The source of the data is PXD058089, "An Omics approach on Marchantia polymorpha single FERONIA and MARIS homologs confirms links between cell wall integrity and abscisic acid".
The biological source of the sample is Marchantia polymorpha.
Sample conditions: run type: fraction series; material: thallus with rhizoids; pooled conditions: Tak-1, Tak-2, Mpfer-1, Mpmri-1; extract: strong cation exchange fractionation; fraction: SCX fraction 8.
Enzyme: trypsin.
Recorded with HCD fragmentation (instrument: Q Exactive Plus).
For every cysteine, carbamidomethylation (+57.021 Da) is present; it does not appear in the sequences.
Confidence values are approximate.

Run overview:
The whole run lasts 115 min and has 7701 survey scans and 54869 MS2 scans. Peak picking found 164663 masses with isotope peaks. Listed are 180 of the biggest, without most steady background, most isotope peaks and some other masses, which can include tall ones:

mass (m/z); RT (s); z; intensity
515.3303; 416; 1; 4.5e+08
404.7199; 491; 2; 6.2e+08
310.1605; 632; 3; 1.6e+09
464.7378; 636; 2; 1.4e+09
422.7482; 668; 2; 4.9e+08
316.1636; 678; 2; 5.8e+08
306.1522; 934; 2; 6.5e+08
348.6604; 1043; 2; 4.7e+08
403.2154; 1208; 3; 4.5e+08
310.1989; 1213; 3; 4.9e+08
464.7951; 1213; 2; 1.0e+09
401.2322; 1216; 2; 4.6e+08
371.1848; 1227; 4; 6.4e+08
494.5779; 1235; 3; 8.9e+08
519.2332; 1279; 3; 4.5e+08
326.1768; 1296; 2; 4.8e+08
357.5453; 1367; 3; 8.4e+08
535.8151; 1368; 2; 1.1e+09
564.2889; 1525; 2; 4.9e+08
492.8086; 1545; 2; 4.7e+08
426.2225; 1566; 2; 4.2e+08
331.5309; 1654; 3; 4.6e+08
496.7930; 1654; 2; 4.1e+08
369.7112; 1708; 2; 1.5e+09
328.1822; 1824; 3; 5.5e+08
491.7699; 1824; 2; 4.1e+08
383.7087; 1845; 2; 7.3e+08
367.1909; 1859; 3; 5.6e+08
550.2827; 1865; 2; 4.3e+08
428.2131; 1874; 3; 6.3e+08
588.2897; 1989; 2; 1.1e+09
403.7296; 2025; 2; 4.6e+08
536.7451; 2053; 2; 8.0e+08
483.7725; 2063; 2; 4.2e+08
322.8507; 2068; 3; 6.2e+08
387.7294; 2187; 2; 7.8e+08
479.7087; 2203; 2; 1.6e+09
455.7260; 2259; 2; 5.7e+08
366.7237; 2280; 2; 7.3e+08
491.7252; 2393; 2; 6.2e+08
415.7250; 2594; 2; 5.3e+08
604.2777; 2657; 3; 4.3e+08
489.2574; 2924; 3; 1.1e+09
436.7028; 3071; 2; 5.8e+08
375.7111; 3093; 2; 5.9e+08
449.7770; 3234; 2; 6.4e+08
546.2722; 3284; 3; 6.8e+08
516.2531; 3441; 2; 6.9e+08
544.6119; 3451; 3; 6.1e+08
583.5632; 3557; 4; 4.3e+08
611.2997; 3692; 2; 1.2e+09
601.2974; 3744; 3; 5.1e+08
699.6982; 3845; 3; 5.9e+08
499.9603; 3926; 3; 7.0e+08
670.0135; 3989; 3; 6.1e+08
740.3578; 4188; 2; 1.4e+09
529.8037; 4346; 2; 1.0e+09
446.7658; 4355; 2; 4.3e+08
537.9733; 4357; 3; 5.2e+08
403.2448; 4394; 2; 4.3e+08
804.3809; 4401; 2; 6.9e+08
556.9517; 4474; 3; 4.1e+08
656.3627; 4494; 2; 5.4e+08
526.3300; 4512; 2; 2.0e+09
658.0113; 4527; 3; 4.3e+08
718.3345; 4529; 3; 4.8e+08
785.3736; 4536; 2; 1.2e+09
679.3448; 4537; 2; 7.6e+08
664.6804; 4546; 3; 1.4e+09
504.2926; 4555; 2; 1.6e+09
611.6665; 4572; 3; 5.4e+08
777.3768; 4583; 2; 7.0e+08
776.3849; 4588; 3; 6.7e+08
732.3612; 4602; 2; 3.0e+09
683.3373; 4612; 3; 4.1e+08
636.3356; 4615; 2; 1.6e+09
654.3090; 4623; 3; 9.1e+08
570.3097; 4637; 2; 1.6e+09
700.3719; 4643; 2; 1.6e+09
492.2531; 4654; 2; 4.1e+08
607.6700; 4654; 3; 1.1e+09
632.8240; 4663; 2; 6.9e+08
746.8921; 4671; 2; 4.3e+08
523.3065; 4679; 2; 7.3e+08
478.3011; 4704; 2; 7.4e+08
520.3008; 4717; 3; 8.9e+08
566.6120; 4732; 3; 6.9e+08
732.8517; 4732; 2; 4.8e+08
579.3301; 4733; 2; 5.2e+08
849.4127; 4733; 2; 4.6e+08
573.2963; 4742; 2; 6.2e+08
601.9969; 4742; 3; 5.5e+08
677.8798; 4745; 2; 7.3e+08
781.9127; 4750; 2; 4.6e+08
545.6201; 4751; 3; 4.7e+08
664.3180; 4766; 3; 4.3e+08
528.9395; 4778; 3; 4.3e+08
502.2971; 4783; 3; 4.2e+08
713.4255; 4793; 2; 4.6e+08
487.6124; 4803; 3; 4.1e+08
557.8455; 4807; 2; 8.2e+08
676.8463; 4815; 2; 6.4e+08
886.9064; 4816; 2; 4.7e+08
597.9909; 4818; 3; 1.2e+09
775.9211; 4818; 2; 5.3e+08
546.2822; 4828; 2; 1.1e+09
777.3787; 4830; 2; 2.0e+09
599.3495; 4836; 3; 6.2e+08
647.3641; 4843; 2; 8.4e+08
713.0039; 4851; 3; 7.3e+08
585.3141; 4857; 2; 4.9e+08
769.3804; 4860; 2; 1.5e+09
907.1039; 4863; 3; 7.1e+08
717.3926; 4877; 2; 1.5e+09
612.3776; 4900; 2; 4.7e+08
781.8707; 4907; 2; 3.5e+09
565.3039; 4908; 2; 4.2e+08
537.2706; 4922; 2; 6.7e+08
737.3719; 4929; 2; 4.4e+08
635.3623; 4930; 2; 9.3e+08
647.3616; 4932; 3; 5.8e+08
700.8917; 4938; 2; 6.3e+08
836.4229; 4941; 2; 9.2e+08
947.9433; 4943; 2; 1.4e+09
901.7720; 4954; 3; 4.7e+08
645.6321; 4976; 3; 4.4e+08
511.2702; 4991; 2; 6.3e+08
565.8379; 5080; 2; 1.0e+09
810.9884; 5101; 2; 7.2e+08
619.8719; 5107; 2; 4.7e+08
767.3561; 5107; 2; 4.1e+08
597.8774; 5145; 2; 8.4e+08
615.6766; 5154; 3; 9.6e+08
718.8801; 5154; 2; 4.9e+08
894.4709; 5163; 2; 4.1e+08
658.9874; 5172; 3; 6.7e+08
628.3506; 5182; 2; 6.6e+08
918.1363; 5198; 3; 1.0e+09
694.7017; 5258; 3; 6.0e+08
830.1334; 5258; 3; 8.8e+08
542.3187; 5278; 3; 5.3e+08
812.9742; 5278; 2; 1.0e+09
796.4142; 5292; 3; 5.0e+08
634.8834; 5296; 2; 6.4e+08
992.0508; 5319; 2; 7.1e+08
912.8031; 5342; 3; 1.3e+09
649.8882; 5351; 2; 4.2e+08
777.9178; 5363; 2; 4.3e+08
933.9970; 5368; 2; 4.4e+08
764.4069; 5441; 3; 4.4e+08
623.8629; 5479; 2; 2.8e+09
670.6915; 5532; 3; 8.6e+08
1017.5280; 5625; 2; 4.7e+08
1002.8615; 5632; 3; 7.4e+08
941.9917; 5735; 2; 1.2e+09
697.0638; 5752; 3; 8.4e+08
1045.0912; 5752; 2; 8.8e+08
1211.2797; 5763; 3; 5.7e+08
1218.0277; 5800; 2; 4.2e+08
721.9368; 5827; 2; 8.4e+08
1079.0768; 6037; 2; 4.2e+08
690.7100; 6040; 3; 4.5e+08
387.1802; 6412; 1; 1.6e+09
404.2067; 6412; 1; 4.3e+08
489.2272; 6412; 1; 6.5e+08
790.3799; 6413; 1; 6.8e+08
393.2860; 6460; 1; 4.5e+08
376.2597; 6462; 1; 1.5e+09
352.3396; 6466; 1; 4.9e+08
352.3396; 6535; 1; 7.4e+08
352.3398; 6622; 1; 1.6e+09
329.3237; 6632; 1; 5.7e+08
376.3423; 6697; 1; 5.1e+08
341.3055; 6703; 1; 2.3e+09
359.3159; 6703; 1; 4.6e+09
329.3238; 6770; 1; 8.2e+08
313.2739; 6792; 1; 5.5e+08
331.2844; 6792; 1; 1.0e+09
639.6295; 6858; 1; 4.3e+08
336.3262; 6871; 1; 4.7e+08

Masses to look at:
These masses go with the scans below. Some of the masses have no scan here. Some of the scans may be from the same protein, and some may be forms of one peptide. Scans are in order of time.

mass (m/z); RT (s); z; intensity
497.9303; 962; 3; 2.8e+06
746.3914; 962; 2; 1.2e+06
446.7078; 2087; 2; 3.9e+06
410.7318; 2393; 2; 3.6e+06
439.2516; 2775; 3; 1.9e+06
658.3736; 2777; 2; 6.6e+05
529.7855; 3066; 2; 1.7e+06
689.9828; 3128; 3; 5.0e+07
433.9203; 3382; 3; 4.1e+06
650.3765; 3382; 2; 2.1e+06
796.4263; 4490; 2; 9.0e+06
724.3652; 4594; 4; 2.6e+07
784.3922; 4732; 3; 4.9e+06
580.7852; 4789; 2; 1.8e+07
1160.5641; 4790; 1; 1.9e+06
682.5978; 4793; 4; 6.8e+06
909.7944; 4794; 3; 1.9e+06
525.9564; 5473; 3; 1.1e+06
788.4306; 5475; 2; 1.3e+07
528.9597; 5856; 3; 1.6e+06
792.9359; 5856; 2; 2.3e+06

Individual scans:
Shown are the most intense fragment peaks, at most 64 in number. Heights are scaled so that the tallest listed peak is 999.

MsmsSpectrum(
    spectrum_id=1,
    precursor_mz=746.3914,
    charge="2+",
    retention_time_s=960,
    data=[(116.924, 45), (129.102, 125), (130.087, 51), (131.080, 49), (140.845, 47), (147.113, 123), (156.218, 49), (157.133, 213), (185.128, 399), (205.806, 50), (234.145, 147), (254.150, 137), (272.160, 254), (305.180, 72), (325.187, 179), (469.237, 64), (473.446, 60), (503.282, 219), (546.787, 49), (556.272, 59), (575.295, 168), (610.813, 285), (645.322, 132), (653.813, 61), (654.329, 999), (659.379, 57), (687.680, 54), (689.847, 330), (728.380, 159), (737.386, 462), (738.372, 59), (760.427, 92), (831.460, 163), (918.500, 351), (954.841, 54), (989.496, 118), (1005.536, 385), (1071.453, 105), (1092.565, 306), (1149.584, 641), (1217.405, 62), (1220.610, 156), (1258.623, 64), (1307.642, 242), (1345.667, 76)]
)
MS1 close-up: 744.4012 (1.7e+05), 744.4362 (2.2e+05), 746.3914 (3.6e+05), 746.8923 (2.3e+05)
Explained peaks: 147.113 is y1; 234.145 is y2; 305.180 is y3; 503.282 is y5; 659.379 is y6; 760.427 is y7; 831.460 is y8; 918.500 is y9; 1005.536 is y10; 1092.565 is y11; 546.787 is y11²⁺; 1149.584 is y12; 575.295 is y12²⁺; 1220.610 is y13; 610.813 is y13²⁺; 1307.642 is y14; 654.329 is y14²⁺; 689.847 is y15²⁺; 185.128 is b2; 272.160 is b3; 989.496 is b11; 1258.623 is b14; 1345.667 is b15; 129.102 is y1-H2O; 130.087 is y1-NH3; 645.322 is y14-H2O²⁺; 254.150 is b3-H2O; 325.187 is b4-H2O; 469.237 is b6-H2O; 556.272 is b7-H2O; 157.133 is a2; 737.386 is prec-H2O²⁺
Potential peptides:
#1 LASAGSSSATRPTASK (confidence 99%)
From: Uncharacterized protein (AXG93_4027s1150, A0A176W6P3)

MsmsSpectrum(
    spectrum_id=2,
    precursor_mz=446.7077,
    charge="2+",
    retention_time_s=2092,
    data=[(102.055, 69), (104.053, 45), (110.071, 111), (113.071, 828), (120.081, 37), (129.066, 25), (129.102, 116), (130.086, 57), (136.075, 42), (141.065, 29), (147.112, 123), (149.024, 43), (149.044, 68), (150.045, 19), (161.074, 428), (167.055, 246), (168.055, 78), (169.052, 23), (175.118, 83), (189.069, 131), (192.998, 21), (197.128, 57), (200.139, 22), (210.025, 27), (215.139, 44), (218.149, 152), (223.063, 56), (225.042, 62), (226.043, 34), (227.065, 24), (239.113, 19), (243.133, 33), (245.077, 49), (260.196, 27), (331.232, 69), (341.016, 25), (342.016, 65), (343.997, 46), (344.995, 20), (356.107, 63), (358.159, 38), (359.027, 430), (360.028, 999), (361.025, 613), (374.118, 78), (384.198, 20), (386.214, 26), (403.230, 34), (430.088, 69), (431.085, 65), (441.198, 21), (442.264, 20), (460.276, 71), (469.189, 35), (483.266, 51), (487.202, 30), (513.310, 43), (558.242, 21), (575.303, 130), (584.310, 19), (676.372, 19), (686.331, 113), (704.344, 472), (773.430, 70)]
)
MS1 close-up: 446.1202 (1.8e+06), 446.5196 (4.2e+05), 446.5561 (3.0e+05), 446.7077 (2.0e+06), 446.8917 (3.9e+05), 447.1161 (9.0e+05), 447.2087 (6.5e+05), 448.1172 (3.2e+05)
Explained peaks: 147.112 is y1; 218.149 is y2; 331.232 is y3; 460.276 is y4; 575.303 is y5; 704.344 is y6; 189.069 is b2; 129.102 is y1-H2O; 130.086 is y1-NH3; 200.139 is y2-H2O; 442.264 is y4-H2O; 686.331 is y6-H2O; 161.074 is a2; 356.107 is int(EDE-H2O); 358.159 is int(DEL); 374.118 is int(EDE); 487.202 is int(EDEL); 102.055 is immonium E; 104.053 is immonium M
Potential peptides:
#1 GMEDELAK (confidence 99%)
From: 33 kDa subunit of oxygen evolving system of photosystem II (AXG93_4295s1910, A0A176WD99)

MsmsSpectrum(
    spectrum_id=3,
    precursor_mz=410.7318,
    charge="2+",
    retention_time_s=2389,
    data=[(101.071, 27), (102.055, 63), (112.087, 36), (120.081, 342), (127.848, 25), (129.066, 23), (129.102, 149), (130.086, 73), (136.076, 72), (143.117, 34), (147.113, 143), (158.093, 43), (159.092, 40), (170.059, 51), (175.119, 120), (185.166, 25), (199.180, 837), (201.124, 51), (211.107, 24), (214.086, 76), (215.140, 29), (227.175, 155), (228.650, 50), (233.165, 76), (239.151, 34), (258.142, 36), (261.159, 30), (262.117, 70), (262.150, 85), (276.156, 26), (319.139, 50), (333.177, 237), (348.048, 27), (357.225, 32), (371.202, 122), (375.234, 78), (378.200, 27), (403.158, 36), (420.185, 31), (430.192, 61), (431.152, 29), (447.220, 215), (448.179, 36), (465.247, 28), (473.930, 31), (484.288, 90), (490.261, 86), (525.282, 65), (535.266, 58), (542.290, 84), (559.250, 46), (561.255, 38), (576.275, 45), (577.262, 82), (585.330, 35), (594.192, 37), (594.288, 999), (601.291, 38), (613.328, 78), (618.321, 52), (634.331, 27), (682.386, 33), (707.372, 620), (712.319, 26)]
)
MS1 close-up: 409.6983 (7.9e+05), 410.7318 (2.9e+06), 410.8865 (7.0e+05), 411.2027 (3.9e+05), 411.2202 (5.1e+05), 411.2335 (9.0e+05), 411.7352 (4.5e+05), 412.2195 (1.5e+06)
Explained peaks: 147.113 is y1; 276.156 is y2; 333.177 is y3; 447.220 is y4; 594.288 is y5; 707.372 is y6; 227.175 is b2; 129.102 is y1-H2O; 130.086 is y1-NH3; 258.142 is y2-H2O; 430.192 is y4-NH3; 576.275 is y5-H2O; 577.262 is y5-NH3; 199.180 is a2; 233.165 is int(LF-CO); 261.159 is int(LF); 262.117 is int(FN); 319.139 is int(FNG); 448.179 is int(FNGE); 102.055 is immonium E; 120.081 is immonium F
Potential peptides:
#1 ILFNGEK (confidence 99%)
From: DUF427 domain-containing protein (MARPO_0028s0011, A0A2R6X9C6)

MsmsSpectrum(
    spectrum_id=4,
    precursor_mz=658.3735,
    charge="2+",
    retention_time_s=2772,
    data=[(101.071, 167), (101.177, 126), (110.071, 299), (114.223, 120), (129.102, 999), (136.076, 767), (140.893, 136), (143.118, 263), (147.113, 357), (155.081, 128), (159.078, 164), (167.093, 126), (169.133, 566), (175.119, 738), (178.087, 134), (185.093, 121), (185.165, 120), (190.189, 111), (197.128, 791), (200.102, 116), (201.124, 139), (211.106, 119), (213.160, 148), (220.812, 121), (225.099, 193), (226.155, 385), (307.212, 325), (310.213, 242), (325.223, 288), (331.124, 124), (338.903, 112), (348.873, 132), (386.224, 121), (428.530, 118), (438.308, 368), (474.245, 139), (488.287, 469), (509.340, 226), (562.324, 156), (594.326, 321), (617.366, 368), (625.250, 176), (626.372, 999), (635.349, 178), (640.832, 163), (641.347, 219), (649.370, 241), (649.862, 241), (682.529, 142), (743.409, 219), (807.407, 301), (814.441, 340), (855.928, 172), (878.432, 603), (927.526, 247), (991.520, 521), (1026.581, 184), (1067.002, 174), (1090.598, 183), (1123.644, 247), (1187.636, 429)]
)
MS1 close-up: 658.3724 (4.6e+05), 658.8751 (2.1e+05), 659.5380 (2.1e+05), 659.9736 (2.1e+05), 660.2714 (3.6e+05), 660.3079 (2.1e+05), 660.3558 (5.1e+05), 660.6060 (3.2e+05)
Explained peaks: 175.119 is y1; 635.349 is y5; 807.407 is y7; 878.432 is y8; 991.520 is y9; 1090.598 is y10; 1187.636 is y11; 594.326 is y11²⁺; 226.155 is b2; 325.223 is b3; 438.308 is b4; 509.340 is b5; 743.409 is y7-CH4SO; 814.441 is y8-CH4SO; 927.526 is y9-CH4SO; 1123.644 is y11-CH4SO; 562.324 is y11-CH4SO²⁺; 307.212 is b3-H2O; 626.372 is prec-CH4SO²⁺; 649.370 is prec-H2O²⁺; 649.862 is prec-NH3²⁺; 310.213 is int(PVI)
Potential peptides:
#1 KPVIAGDTLVM(ox)R (confidence 99%)
From: 3-hydroxyacyl-[acyl-carrier-protein] dehydratase (AXG93_3810s1180, A0A176VCL8)

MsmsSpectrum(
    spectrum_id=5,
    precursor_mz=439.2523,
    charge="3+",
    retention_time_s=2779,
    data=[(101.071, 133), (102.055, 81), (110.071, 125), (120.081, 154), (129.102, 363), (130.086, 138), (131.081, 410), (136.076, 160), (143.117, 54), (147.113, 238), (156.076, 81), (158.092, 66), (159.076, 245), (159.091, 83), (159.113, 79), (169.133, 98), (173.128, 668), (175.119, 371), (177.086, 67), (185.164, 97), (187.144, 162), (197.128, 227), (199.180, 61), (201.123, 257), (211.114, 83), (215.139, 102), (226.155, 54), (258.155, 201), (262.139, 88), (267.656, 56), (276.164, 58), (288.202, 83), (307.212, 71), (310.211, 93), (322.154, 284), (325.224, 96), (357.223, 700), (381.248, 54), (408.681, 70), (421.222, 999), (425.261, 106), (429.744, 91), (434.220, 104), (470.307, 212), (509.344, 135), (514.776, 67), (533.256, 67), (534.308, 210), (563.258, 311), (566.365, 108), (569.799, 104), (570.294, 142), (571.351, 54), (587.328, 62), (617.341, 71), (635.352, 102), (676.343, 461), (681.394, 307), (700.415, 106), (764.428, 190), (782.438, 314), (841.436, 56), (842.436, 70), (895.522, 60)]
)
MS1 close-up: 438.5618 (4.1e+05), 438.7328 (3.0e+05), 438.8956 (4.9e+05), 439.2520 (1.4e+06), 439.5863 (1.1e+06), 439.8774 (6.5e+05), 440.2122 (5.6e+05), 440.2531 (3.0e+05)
The same neutral mass as scan 4, at another charge and at about the same time. Shared peaks include that scan's b2, b3, b5, y1 and y5.
Explained peaks: 175.119 is y1; 322.154 is y2; 421.222 is y3; 211.114 is y3²⁺; 534.308 is y4; 267.656 is y4²⁺; 635.352 is y5; 226.155 is b2; 325.224 is b3; 509.344 is b5; 566.365 is b6; 681.394 is b7; 782.438 is b8; 895.522 is b9; 158.092 is y1-NH3; 258.155 is y2-CH4SO; 357.223 is y3-CH4SO; 470.307 is y4-CH4SO; 571.351 is y5-CH4SO; 617.341 is y5-H2O; 307.212 is b3-H2O; 764.428 is b8-H2O; 310.211 is int(PVI); 381.248 is int(PVIA)
Potential peptides:
#1 KPVIAGDTLVM(ox)R (confidence 99%)
From: 3-hydroxyacyl-[acyl-carrier-protein] dehydratase (AXG93_3810s1180, A0A176VCL8)

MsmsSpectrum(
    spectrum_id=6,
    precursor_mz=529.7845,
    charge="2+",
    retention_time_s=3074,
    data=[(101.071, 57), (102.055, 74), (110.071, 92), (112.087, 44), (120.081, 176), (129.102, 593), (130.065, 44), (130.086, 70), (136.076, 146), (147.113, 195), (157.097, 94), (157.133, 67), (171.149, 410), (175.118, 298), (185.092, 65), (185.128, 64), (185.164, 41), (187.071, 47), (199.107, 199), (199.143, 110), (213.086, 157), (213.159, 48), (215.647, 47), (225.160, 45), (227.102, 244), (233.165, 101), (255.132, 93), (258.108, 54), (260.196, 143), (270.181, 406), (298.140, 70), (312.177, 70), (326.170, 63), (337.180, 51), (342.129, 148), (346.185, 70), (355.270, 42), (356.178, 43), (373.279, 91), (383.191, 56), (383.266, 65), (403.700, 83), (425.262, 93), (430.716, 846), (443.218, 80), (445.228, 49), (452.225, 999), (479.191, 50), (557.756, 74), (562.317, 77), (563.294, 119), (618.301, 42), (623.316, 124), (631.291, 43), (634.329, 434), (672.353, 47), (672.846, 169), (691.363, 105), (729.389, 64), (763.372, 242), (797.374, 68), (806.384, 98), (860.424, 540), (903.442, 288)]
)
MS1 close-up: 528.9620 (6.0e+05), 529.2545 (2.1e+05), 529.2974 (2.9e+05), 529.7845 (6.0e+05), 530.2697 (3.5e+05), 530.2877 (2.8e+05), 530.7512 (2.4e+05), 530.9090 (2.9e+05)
Explained peaks: 175.118 is y1; 563.294 is y4; 634.329 is y5; 763.372 is y6; 860.424 is y7; 430.716 is y7²⁺; 199.143 is b2; 171.149 is a2; 298.140 is int(PEA); 326.170 is int(VPE); 102.055 is immonium E; 112.087 is immonium R-NH3
Potential peptides:
#1 VVPEAWTTR (confidence 90%)
From: 2Fe-2S ferredoxin-type domain-containing protein (Mp_5g07100, A0AAF6BFT3)

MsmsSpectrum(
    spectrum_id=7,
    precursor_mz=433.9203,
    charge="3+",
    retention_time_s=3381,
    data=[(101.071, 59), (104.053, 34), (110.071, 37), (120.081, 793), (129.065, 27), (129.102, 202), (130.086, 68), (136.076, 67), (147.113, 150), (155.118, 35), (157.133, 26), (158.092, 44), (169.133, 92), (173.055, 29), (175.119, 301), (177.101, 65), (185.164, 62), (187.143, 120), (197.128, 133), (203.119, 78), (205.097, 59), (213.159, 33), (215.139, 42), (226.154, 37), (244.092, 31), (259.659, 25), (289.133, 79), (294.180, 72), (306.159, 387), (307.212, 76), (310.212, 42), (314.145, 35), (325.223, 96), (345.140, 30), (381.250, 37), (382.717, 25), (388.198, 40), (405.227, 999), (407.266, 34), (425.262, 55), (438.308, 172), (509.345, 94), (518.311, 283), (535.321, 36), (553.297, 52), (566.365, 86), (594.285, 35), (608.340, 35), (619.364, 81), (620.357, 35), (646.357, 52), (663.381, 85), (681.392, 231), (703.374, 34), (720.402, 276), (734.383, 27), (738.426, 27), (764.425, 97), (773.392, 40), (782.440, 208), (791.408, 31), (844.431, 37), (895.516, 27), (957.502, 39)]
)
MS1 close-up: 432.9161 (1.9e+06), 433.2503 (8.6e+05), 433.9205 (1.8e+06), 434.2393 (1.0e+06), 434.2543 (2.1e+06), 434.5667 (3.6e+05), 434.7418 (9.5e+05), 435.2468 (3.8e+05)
Compared with scan 4, this peptide measures about 15.99 Da lighter. The peaks in common include scan 4's b2, b3, b4, b5 and y1. Shifted by that mass: scan 4's y5 to 619.364, y7 to 791.408.
Explained peaks: 175.119 is y1; 306.159 is y2; 405.227 is y3; 203.119 is y3²⁺; 518.311 is y4; 259.659 is y4²⁺; 619.364 is y5; 734.383 is y6; 791.408 is y7; 226.154 is b2; 325.223 is b3; 438.308 is b4; 509.345 is b5; 566.365 is b6; 681.392 is b7; 782.440 is b8; 895.516 is b9; 158.092 is y1-NH3; 289.133 is y2-NH3; 388.198 is y3-NH3; 773.392 is y7-H2O; 844.431 is y8-H2O; 307.212 is b3-H2O; 663.381 is b7-H2O; 764.425 is b8-H2O; 382.717 is b8-H2O²⁺; 101.071 is int(AG-CO); 129.065 is int(AG); 169.133 is int(PV-CO); 173.055 is int(GD); 185.164 is int(VI-CO); 187.143 is int(TL-CO); 197.128 is int(PV); 213.159 is int(VI); 215.139 is int(TL); 244.092 is int(AGD); 310.212 is int(PVI); 345.140 is int(AGDT); 381.250 is int(PVIA); 553.297 is int(PVIAGD); 104.053 is immonium M
Potential peptides:
#1 KPVIAGDTLVMR (confidence 99%)
From: 3-hydroxyacyl-[acyl-carrier-protein] dehydratase (AXG93_3810s1180, A0A176VCL8)

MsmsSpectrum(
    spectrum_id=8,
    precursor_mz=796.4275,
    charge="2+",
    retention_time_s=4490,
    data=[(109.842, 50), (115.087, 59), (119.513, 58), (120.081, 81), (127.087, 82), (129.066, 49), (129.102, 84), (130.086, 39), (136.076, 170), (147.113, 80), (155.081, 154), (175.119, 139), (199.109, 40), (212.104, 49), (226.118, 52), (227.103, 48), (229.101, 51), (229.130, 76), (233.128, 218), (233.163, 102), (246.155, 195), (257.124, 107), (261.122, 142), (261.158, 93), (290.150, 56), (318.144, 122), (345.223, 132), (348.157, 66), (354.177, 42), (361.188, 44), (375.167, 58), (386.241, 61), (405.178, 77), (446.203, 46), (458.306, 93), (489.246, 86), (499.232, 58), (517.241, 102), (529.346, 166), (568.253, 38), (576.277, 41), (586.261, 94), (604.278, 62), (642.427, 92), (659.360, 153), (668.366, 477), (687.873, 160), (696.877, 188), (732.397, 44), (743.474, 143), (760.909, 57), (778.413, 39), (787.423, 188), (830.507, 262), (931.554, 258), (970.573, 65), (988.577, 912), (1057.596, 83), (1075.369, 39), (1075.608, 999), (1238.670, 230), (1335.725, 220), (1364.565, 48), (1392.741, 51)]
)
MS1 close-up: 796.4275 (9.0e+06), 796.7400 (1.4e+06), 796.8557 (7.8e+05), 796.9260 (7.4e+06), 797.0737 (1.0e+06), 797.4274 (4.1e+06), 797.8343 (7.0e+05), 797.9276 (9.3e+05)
Explained peaks: 175.119 is y1; 246.155 is y2; 345.223 is y3; 458.306 is y4; 529.346 is y5; 642.427 is y6; 743.474 is y7; 830.507 is y8; 931.554 is y9; 988.577 is y10; 1075.608 is y11; 1238.670 is y12; 1335.725 is y13; 668.366 is y13²⁺; 1392.741 is y14; 696.877 is y14²⁺; 732.397 is y15²⁺; 760.909 is y16²⁺; 129.066 is b2; 257.124 is b4; 354.177 is b5; 517.241 is b6; 604.278 is b7; 229.130 is y2-NH3; 970.573 is y10-H2O; 1057.596 is y11-H2O; 659.360 is y13-H2O²⁺; 687.873 is y14-H2O²⁺; 499.232 is b6-H2O; 586.261 is b7-H2O; 489.246 is a6; 576.277 is a7; 787.423 is prec-H2O²⁺; 127.087 is int(GP-CO); 155.081 is int(GP); 226.118 is int(AGP); 233.128 is int(PY-CO); 261.122 is int(PY); 318.144 is int(GPY); 348.157 is int(PYS); 405.178 is int(GPYS); 136.076 is immonium Y
Potential peptides:
#1 AGAGPYSGTSTLALVAR (confidence 99%)
From: ATP synthase subunit e, mitochondrial (Mp_4g01040, A0AAF6B519)

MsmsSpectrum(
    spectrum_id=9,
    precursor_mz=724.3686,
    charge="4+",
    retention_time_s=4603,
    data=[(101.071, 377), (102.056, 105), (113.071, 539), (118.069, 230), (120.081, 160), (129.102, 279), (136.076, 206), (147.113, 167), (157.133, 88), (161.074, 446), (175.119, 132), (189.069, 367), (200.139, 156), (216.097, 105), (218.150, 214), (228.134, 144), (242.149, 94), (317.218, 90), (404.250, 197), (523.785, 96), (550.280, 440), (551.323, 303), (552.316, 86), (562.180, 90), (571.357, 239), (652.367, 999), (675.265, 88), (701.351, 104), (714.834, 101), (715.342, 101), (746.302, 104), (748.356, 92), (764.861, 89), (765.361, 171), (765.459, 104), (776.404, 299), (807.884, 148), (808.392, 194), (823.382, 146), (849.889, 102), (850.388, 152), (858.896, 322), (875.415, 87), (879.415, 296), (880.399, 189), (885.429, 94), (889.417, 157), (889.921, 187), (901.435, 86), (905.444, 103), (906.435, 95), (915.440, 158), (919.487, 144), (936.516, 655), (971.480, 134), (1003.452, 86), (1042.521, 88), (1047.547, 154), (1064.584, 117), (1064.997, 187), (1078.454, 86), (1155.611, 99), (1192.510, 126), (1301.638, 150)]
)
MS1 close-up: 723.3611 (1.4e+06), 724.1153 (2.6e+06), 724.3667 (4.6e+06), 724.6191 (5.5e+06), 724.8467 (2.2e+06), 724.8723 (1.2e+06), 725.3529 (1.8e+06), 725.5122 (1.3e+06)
Explained peaks: 147.113 is y1; 218.150 is y2; 317.218 is y3; 404.250 is y4; 551.323 is y5; 652.367 is y6; 936.516 is y9; 189.069 is b2; 562.180 is b5; 675.265 is b6; 746.302 is b7; 823.382 is b15²⁺; 858.896 is b16²⁺; 915.440 is b17²⁺; 1064.997 is b20²⁺; 129.102 is y1-H2O; 200.139 is y2-H2O; 919.487 is y9-NH3; 1047.547 is y10-NH3; 523.785 is y10-H2O²⁺; 849.889 is b16-H2O²⁺; 850.388 is b16-NH3²⁺; 906.435 is b17-H2O²⁺; 161.074 is a2; 216.097 is int(NT); 228.134 is int(NI); 242.149 is int(LQ); 101.071 is immonium Q; 102.056 is immonium E; 120.081 is immonium F
Potential peptides:
#1 GMEDELAKENNKNTAALQGNITFSVAK with an M+1 precursor (confidence 99%)
From: 33 kDa subunit of oxygen evolving system of photosystem II (AXG93_4295s1910, A0A176WD99)

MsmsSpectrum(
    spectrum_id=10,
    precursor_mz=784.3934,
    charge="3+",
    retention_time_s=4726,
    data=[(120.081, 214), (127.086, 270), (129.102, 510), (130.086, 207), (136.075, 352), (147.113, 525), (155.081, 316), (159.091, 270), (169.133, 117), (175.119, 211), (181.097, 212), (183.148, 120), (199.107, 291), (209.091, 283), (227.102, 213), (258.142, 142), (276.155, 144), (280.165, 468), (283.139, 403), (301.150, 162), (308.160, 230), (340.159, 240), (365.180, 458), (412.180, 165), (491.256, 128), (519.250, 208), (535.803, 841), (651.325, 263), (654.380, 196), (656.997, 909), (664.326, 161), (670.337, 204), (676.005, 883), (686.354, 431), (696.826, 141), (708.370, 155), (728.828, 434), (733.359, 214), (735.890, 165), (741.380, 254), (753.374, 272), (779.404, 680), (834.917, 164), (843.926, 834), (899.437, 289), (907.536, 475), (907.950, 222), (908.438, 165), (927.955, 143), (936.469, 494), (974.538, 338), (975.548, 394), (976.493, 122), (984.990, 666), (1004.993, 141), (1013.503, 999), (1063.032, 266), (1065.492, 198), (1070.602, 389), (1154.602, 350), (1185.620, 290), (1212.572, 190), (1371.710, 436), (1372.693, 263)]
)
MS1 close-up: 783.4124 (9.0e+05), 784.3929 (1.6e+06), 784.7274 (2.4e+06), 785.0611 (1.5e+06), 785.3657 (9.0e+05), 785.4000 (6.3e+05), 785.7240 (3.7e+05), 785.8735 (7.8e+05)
Explained peaks: 147.113 is y1; 276.155 is y2; 654.380 is y6; 907.536 is y8; 1070.602 is y9; 535.803 is y9²⁺; 1185.620 is y10; 1371.710 is y11; 686.354 is y11²⁺; 735.890 is y12²⁺; 779.404 is y13²⁺; 843.926 is y14²⁺; 907.950 is y15²⁺; 936.469 is y16²⁺; 984.990 is y17²⁺; 1013.503 is y18²⁺; 676.005 is y18³⁺; 1063.032 is y19²⁺; 741.380 is y20³⁺; 227.102 is b2; 129.102 is y1-H2O; 130.086 is y1-NH3; 258.142 is y2-H2O; 834.917 is y14-H2O²⁺; 899.437 is y15-NH3²⁺; 927.955 is y16-NH3²⁺; 1004.993 is y18-NH3²⁺; 209.091 is b2-H2O; 308.160 is b3-H2O; 365.180 is b4-H2O; 519.250 is b6-H2O; 199.107 is a2; 127.086 is int(GP-CO); 155.081 is int(GP); 283.139 is int(PGQ); 340.159 is int(GPGQ); 412.180 is int(PGQE); 136.075 is immonium Y; 159.091 is immonium W
Potential peptides:
#1 EPVGPGQESVWDYPRPPALEK (confidence 99%)
From: DUF427 domain-containing protein (MARPO_0028s0011, A0A2R6X9C6)

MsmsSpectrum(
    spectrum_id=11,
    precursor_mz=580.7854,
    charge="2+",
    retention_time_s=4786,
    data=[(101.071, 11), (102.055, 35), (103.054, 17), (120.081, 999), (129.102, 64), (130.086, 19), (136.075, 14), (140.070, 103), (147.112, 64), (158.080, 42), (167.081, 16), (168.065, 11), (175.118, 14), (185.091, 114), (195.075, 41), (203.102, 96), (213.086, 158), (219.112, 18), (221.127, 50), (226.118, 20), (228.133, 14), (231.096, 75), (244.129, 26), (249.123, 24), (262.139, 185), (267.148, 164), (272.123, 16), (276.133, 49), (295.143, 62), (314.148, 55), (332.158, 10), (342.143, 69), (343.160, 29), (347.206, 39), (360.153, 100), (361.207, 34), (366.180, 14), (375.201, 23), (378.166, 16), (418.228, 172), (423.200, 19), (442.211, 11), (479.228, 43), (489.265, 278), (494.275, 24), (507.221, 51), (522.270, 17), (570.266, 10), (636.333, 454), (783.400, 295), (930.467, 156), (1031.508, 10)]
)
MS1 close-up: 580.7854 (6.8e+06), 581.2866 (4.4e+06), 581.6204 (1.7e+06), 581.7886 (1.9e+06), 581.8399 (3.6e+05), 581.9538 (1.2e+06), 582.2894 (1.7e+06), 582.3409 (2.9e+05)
Explained peaks: 147.112 is y1; 262.139 is y2; 361.207 is y3; 418.228 is y4; 489.265 is y5; 636.333 is y6; 783.400 is y7; 930.467 is y8; 1031.508 is y9; 231.096 is b2; 378.166 is b3; 129.102 is y1-H2O; 130.086 is y1-NH3; 244.129 is y2-H2O; 213.086 is b2-H2O; 360.153 is b3-H2O; 507.221 is b4-H2O; 102.055 is a1; 203.102 is a2; 219.112 is int(FA); 221.127 is int(TF-CO); 228.133 is int(AGV); 249.123 is int(TF); 267.148 is int(FF-CO); 272.123 is int(GVD); 276.133 is int(FAG); 295.143 is int(FF); 343.160 is int(AGVD); 366.180 is int(FFA); 375.201 is int(FAGV); 423.200 is int(FFAG); 442.211 is int(FFF); 120.081 is immonium F
Potential peptides:
#1 ETFFFAGVDK (confidence 99%)
From: 3-hydroxyacyl-[acyl-carrier-protein] dehydratase (AXG93_3810s1180, A0A176VCL8)

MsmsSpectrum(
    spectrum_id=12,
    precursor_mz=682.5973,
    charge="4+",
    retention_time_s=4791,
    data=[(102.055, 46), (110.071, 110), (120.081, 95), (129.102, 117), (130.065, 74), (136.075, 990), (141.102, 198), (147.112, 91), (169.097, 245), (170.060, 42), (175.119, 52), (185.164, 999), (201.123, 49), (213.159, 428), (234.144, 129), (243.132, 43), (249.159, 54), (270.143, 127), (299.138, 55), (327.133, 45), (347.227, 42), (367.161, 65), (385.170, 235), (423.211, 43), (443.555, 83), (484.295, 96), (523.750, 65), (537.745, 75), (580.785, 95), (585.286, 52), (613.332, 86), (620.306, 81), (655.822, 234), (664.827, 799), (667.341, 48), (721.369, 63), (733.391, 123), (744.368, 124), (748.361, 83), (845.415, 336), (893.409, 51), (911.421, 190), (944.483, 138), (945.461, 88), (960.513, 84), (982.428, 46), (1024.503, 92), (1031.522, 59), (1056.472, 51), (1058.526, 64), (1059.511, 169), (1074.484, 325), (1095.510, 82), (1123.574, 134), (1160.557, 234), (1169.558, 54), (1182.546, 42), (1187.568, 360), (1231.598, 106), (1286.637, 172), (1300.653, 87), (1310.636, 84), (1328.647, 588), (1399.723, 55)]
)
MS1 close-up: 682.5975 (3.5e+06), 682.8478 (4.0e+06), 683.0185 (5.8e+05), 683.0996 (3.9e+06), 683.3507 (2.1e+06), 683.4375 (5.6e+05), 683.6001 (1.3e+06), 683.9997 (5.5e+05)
Explained peaks: 147.112 is y1; 234.144 is y2; 347.227 is y3; 613.332 is y5; 744.368 is y6; 845.415 is y7; 423.211 is y7²⁺; 944.483 is y8; 1059.511 is y9; 1160.557 is y10; 580.785 is y10²⁺; 1231.598 is y11; 1328.647 is y12; 664.827 is y12²⁺; 443.555 is y12³⁺; 721.369 is y13²⁺; 213.159 is b2; 667.341 is b6; 960.513 is b9; 1123.574 is b10; 1286.637 is b11; 1399.723 is b12; 129.102 is y1-H2O; 1310.636 is y12-H2O; 655.822 is y12-H2O²⁺; 185.164 is a2; 141.102 is int(PA-CO); 169.097 is int(PA); 201.123 is int(VT); 243.132 is int(LE); 270.143 is int(PAT); 299.138 is int(YY-CO); 327.133 is int(YY); 385.170 is int(PATD); 585.286 is int(PATDVT); 620.306 is int(PPVYY); 733.391 is int(PPVYYI); 102.055 is immonium E; 110.071 is immonium H; 136.075 is immonium Y
Potential peptides:
#1 VLETSHPPVYYIPATDVTMEHLSK (confidence 99%)
From: DUF427 domain-containing protein (MARPO_0028s0011, A0A2R6X9C6)

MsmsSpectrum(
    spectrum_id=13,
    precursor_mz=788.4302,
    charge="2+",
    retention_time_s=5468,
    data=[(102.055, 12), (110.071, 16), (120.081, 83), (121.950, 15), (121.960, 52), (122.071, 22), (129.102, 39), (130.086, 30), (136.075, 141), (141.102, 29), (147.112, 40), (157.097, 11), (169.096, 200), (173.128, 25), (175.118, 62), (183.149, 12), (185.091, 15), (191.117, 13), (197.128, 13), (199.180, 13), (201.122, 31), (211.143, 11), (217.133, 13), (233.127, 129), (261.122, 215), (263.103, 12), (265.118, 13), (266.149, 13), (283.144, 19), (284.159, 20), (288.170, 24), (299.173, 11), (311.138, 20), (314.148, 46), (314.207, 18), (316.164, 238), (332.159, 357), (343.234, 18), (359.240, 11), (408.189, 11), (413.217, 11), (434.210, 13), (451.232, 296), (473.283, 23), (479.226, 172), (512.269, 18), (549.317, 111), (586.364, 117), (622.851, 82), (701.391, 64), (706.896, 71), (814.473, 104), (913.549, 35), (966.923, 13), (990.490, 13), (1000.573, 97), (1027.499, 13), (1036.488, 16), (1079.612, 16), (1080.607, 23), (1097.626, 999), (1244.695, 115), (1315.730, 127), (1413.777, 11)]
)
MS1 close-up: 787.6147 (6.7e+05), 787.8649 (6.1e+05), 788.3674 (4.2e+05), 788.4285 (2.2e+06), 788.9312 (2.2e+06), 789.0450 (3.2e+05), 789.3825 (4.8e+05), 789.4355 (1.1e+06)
Explained peaks: 175.118 is y1; 359.240 is y3; 473.283 is y4; 586.364 is y5; 701.391 is y6; 814.473 is y7; 913.549 is y8; 1000.573 is y9; 1097.626 is y10; 549.317 is y10²⁺; 1244.695 is y11; 622.851 is y11²⁺; 1315.730 is y12; 706.896 is y13²⁺; 261.122 is b2; 332.159 is b3; 479.226 is b4; 990.490 is b9; 1079.612 is y10-H2O; 1080.607 is y10-NH3; 314.148 is b3-H2O; 233.127 is a2; 451.232 is a4; 141.102 is int(PA-CO); 157.097 is int(PS-CO); 169.096 is int(PA); 185.091 is int(PS); 266.149 is int(PSV-H2O); 284.159 is int(PSV); 299.173 is int(INA); 316.164 is int(PAF); 413.217 is int(PAFP); 512.269 is int(PSVLD); 120.081 is immonium F; 136.075 is immonium Y
Potential peptides:
#1 YPAFPSVLDINAIR (confidence 99%)
From: 3-hydroxyacyl-[acyl-carrier-protein] dehydratase (AXG93_3810s1180, A0A176VCL8)

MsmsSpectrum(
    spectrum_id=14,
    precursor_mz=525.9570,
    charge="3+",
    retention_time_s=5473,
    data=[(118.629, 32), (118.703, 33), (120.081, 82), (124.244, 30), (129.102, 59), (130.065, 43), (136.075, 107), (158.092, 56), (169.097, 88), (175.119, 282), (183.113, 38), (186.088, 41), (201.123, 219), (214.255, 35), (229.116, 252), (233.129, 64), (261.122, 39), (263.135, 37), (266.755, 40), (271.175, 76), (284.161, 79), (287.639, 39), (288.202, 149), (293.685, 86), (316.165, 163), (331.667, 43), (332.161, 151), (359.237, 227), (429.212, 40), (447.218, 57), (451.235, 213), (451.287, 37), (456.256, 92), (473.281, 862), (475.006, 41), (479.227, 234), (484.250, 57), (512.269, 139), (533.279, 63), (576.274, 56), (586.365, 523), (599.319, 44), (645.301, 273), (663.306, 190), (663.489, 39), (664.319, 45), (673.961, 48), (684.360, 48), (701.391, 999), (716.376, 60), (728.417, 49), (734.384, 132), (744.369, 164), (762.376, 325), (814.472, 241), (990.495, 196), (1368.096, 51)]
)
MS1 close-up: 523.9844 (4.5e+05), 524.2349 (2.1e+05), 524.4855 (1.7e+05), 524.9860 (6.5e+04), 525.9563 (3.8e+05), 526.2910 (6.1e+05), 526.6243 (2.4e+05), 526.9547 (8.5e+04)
The same neutral mass as scan 13, in a different charge state and at about the same time. The peaks in common include that scan's b4, b9, y1, y3, y4, y5, y6 and y7.
Explained peaks: 175.119 is y1; 288.202 is y2; 359.237 is y3; 473.281 is y4; 586.365 is y5; 293.685 is y5²⁺; 701.391 is y6; 814.472 is y7; 261.122 is b2; 332.161 is b3; 479.227 is b4; 576.274 is b5; 663.306 is b6; 762.376 is b7; 990.495 is b9; 158.092 is y1-NH3; 271.175 is y2-NH3; 456.256 is y4-NH3; 684.360 is y6-NH3; 645.301 is b6-H2O; 744.369 is b7-H2O; 233.129 is a2; 451.235 is a4; 734.384 is a7; 169.097 is int(PA); 186.088 is int(NA); 201.123 is int(LD-CO); 229.116 is int(LD); 284.161 is int(PSV); 316.165 is int(PAF); 512.269 is int(PSVLD); 599.319 is int(PAFPSV); 120.081 is immonium F; 136.075 is immonium Y
Potential peptides:
#1 YPAFPSVLDINAIR (confidence 95%)
From: 3-hydroxyacyl-[acyl-carrier-protein] dehydratase (AXG93_3810s1180, A0A176VCL8)

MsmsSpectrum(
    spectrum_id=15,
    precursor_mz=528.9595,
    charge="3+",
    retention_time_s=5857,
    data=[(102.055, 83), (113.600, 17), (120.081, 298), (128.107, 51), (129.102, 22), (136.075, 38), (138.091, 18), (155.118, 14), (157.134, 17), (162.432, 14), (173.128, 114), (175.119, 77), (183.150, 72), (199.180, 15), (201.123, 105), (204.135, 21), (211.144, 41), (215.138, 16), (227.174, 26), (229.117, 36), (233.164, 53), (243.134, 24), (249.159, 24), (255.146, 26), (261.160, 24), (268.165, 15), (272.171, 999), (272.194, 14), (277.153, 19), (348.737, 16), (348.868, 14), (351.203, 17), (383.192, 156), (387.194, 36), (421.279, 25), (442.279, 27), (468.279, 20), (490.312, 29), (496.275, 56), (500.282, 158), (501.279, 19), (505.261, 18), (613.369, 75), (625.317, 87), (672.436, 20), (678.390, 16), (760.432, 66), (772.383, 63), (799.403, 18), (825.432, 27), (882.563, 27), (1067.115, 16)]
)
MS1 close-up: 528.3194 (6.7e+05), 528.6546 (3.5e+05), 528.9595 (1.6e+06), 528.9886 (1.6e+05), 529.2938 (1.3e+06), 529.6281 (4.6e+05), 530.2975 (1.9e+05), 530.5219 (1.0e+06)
Explained peaks: 175.119 is y1; 272.171 is y2; 387.194 is y3; 500.282 is y4; 613.369 is y5; 760.432 is y6; 201.123 is b2; 468.279 is b5; 825.432 is b8; 255.146 is y2-NH3; 173.128 is a2; 183.150 is int(PL-CO); 199.180 is int(IL-CO); 211.144 is int(PL); 215.138 is int(LE-CO); 227.174 is int(IL); 229.117 is int(DL); 233.164 is int(FI-CO); 243.134 is int(LE); 261.160 is int(FI); 268.165 is int(PLG); 383.192 is int(PLGD); 496.275 is int(PLGDL); 625.317 is int(PLGDLE); 102.055 is immonium E; 120.081 is immonium F
Potential peptides:
#1 VTPLGDLEFILDPR (confidence 99%)
From: 2Fe-2S ferredoxin-type domain-containing protein (Mp_5g07100, A0AAF6BFT3)

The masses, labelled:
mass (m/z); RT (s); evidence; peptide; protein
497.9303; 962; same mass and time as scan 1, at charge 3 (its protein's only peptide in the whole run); LASAGSSSATRPTASK; Uncharacterized protein (A0A176W6P3) (rests on one peptide)
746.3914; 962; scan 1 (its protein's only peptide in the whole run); LASAGSSSATRPTASK; Uncharacterized protein (A0A176W6P3) (rests on one peptide)
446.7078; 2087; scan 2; GMEDELAK; 33 kDa subunit of oxygen evolving system of photosystem II (A0A176WD99)
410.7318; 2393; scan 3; ILFNGEK; DUF427 domain-containing protein (A0A2R6X9C6)
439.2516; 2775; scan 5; KPVIAGDTLVM(ox)R; 3-hydroxyacyl-[acyl-carrier-protein] dehydratase (A0A176VCL8)
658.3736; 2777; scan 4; KPVIAGDTLVM(ox)R; 3-hydroxyacyl-[acyl-carrier-protein] dehydratase (A0A176VCL8)
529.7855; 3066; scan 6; VVPEAWTTR; 2Fe-2S ferredoxin-type domain-containing protein (A0AAF6BFT3)
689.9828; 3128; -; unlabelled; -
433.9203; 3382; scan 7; KPVIAGDTLVMR; 3-hydroxyacyl-[acyl-carrier-protein] dehydratase (A0A176VCL8)
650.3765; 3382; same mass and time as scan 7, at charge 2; KPVIAGDTLVMR; 3-hydroxyacyl-[acyl-carrier-protein] dehydratase (A0A176VCL8)
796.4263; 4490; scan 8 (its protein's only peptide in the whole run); AGAGPYSGTSTLALVAR; ATP synthase subunit e, mitochondrial (A0AAF6B519) (rests on one peptide)
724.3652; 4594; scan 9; GMEDELAKENNKNTAALQGNITFSVAK with an M+1 precursor; 33 kDa subunit of oxygen evolving system of photosystem II (A0A176WD99)
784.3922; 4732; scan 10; EPVGPGQESVWDYPRPPALEK; DUF427 domain-containing protein (A0A2R6X9C6)
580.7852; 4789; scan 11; ETFFFAGVDK; 3-hydroxyacyl-[acyl-carrier-protein] dehydratase (A0A176VCL8)
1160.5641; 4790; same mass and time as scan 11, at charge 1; ETFFFAGVDK; 3-hydroxyacyl-[acyl-carrier-protein] dehydratase (A0A176VCL8)
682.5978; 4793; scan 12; VLETSHPPVYYIPATDVTMEHLSK; DUF427 domain-containing protein (A0A2R6X9C6)
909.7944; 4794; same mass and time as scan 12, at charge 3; VLETSHPPVYYIPATDVTMEHLSK; DUF427 domain-containing protein (A0A2R6X9C6)
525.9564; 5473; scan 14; YPAFPSVLDINAIR; 3-hydroxyacyl-[acyl-carrier-protein] dehydratase (A0A176VCL8)
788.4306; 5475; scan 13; YPAFPSVLDINAIR; 3-hydroxyacyl-[acyl-carrier-protein] dehydratase (A0A176VCL8)
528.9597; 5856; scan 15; VTPLGDLEFILDPR; 2Fe-2S ferredoxin-type domain-containing protein (A0AAF6BFT3)
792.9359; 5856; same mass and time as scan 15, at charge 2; VTPLGDLEFILDPR; 2Fe-2S ferredoxin-type domain-containing protein (A0AAF6BFT3)

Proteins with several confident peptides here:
- Scans 2 and 9: 2 peptides of 33 kDa subunit of oxygen evolving system of photosystem II (AXG93_4295s1910, A0A176WD99). These scans cover residues 262-288 of its 329 residues.
- Scans 3, 10 and 12: 3 peptides of DUF427 domain-containing protein (MARPO_0028s0011, A0A2R6X9C6). These scans cover residues 103-123, 130-136 and 146-169 of its 261 residues.
- Scans 4, 5, 7, 11, 13 and 14: 3 peptides of 3-hydroxyacyl-[acyl-carrier-protein] dehydratase (AXG93_3810s1180, A0A176VCL8). These scans cover residues 95-108, 182-191 and 196-207 of its 246 residues.
- Scans 6 and 15: 2 peptides of 2Fe-2S ferredoxin-type domain-containing protein (Mp_5g07100, A0AAF6BFT3). These scans cover residues 157-165 and 220-233 of its 236 residues.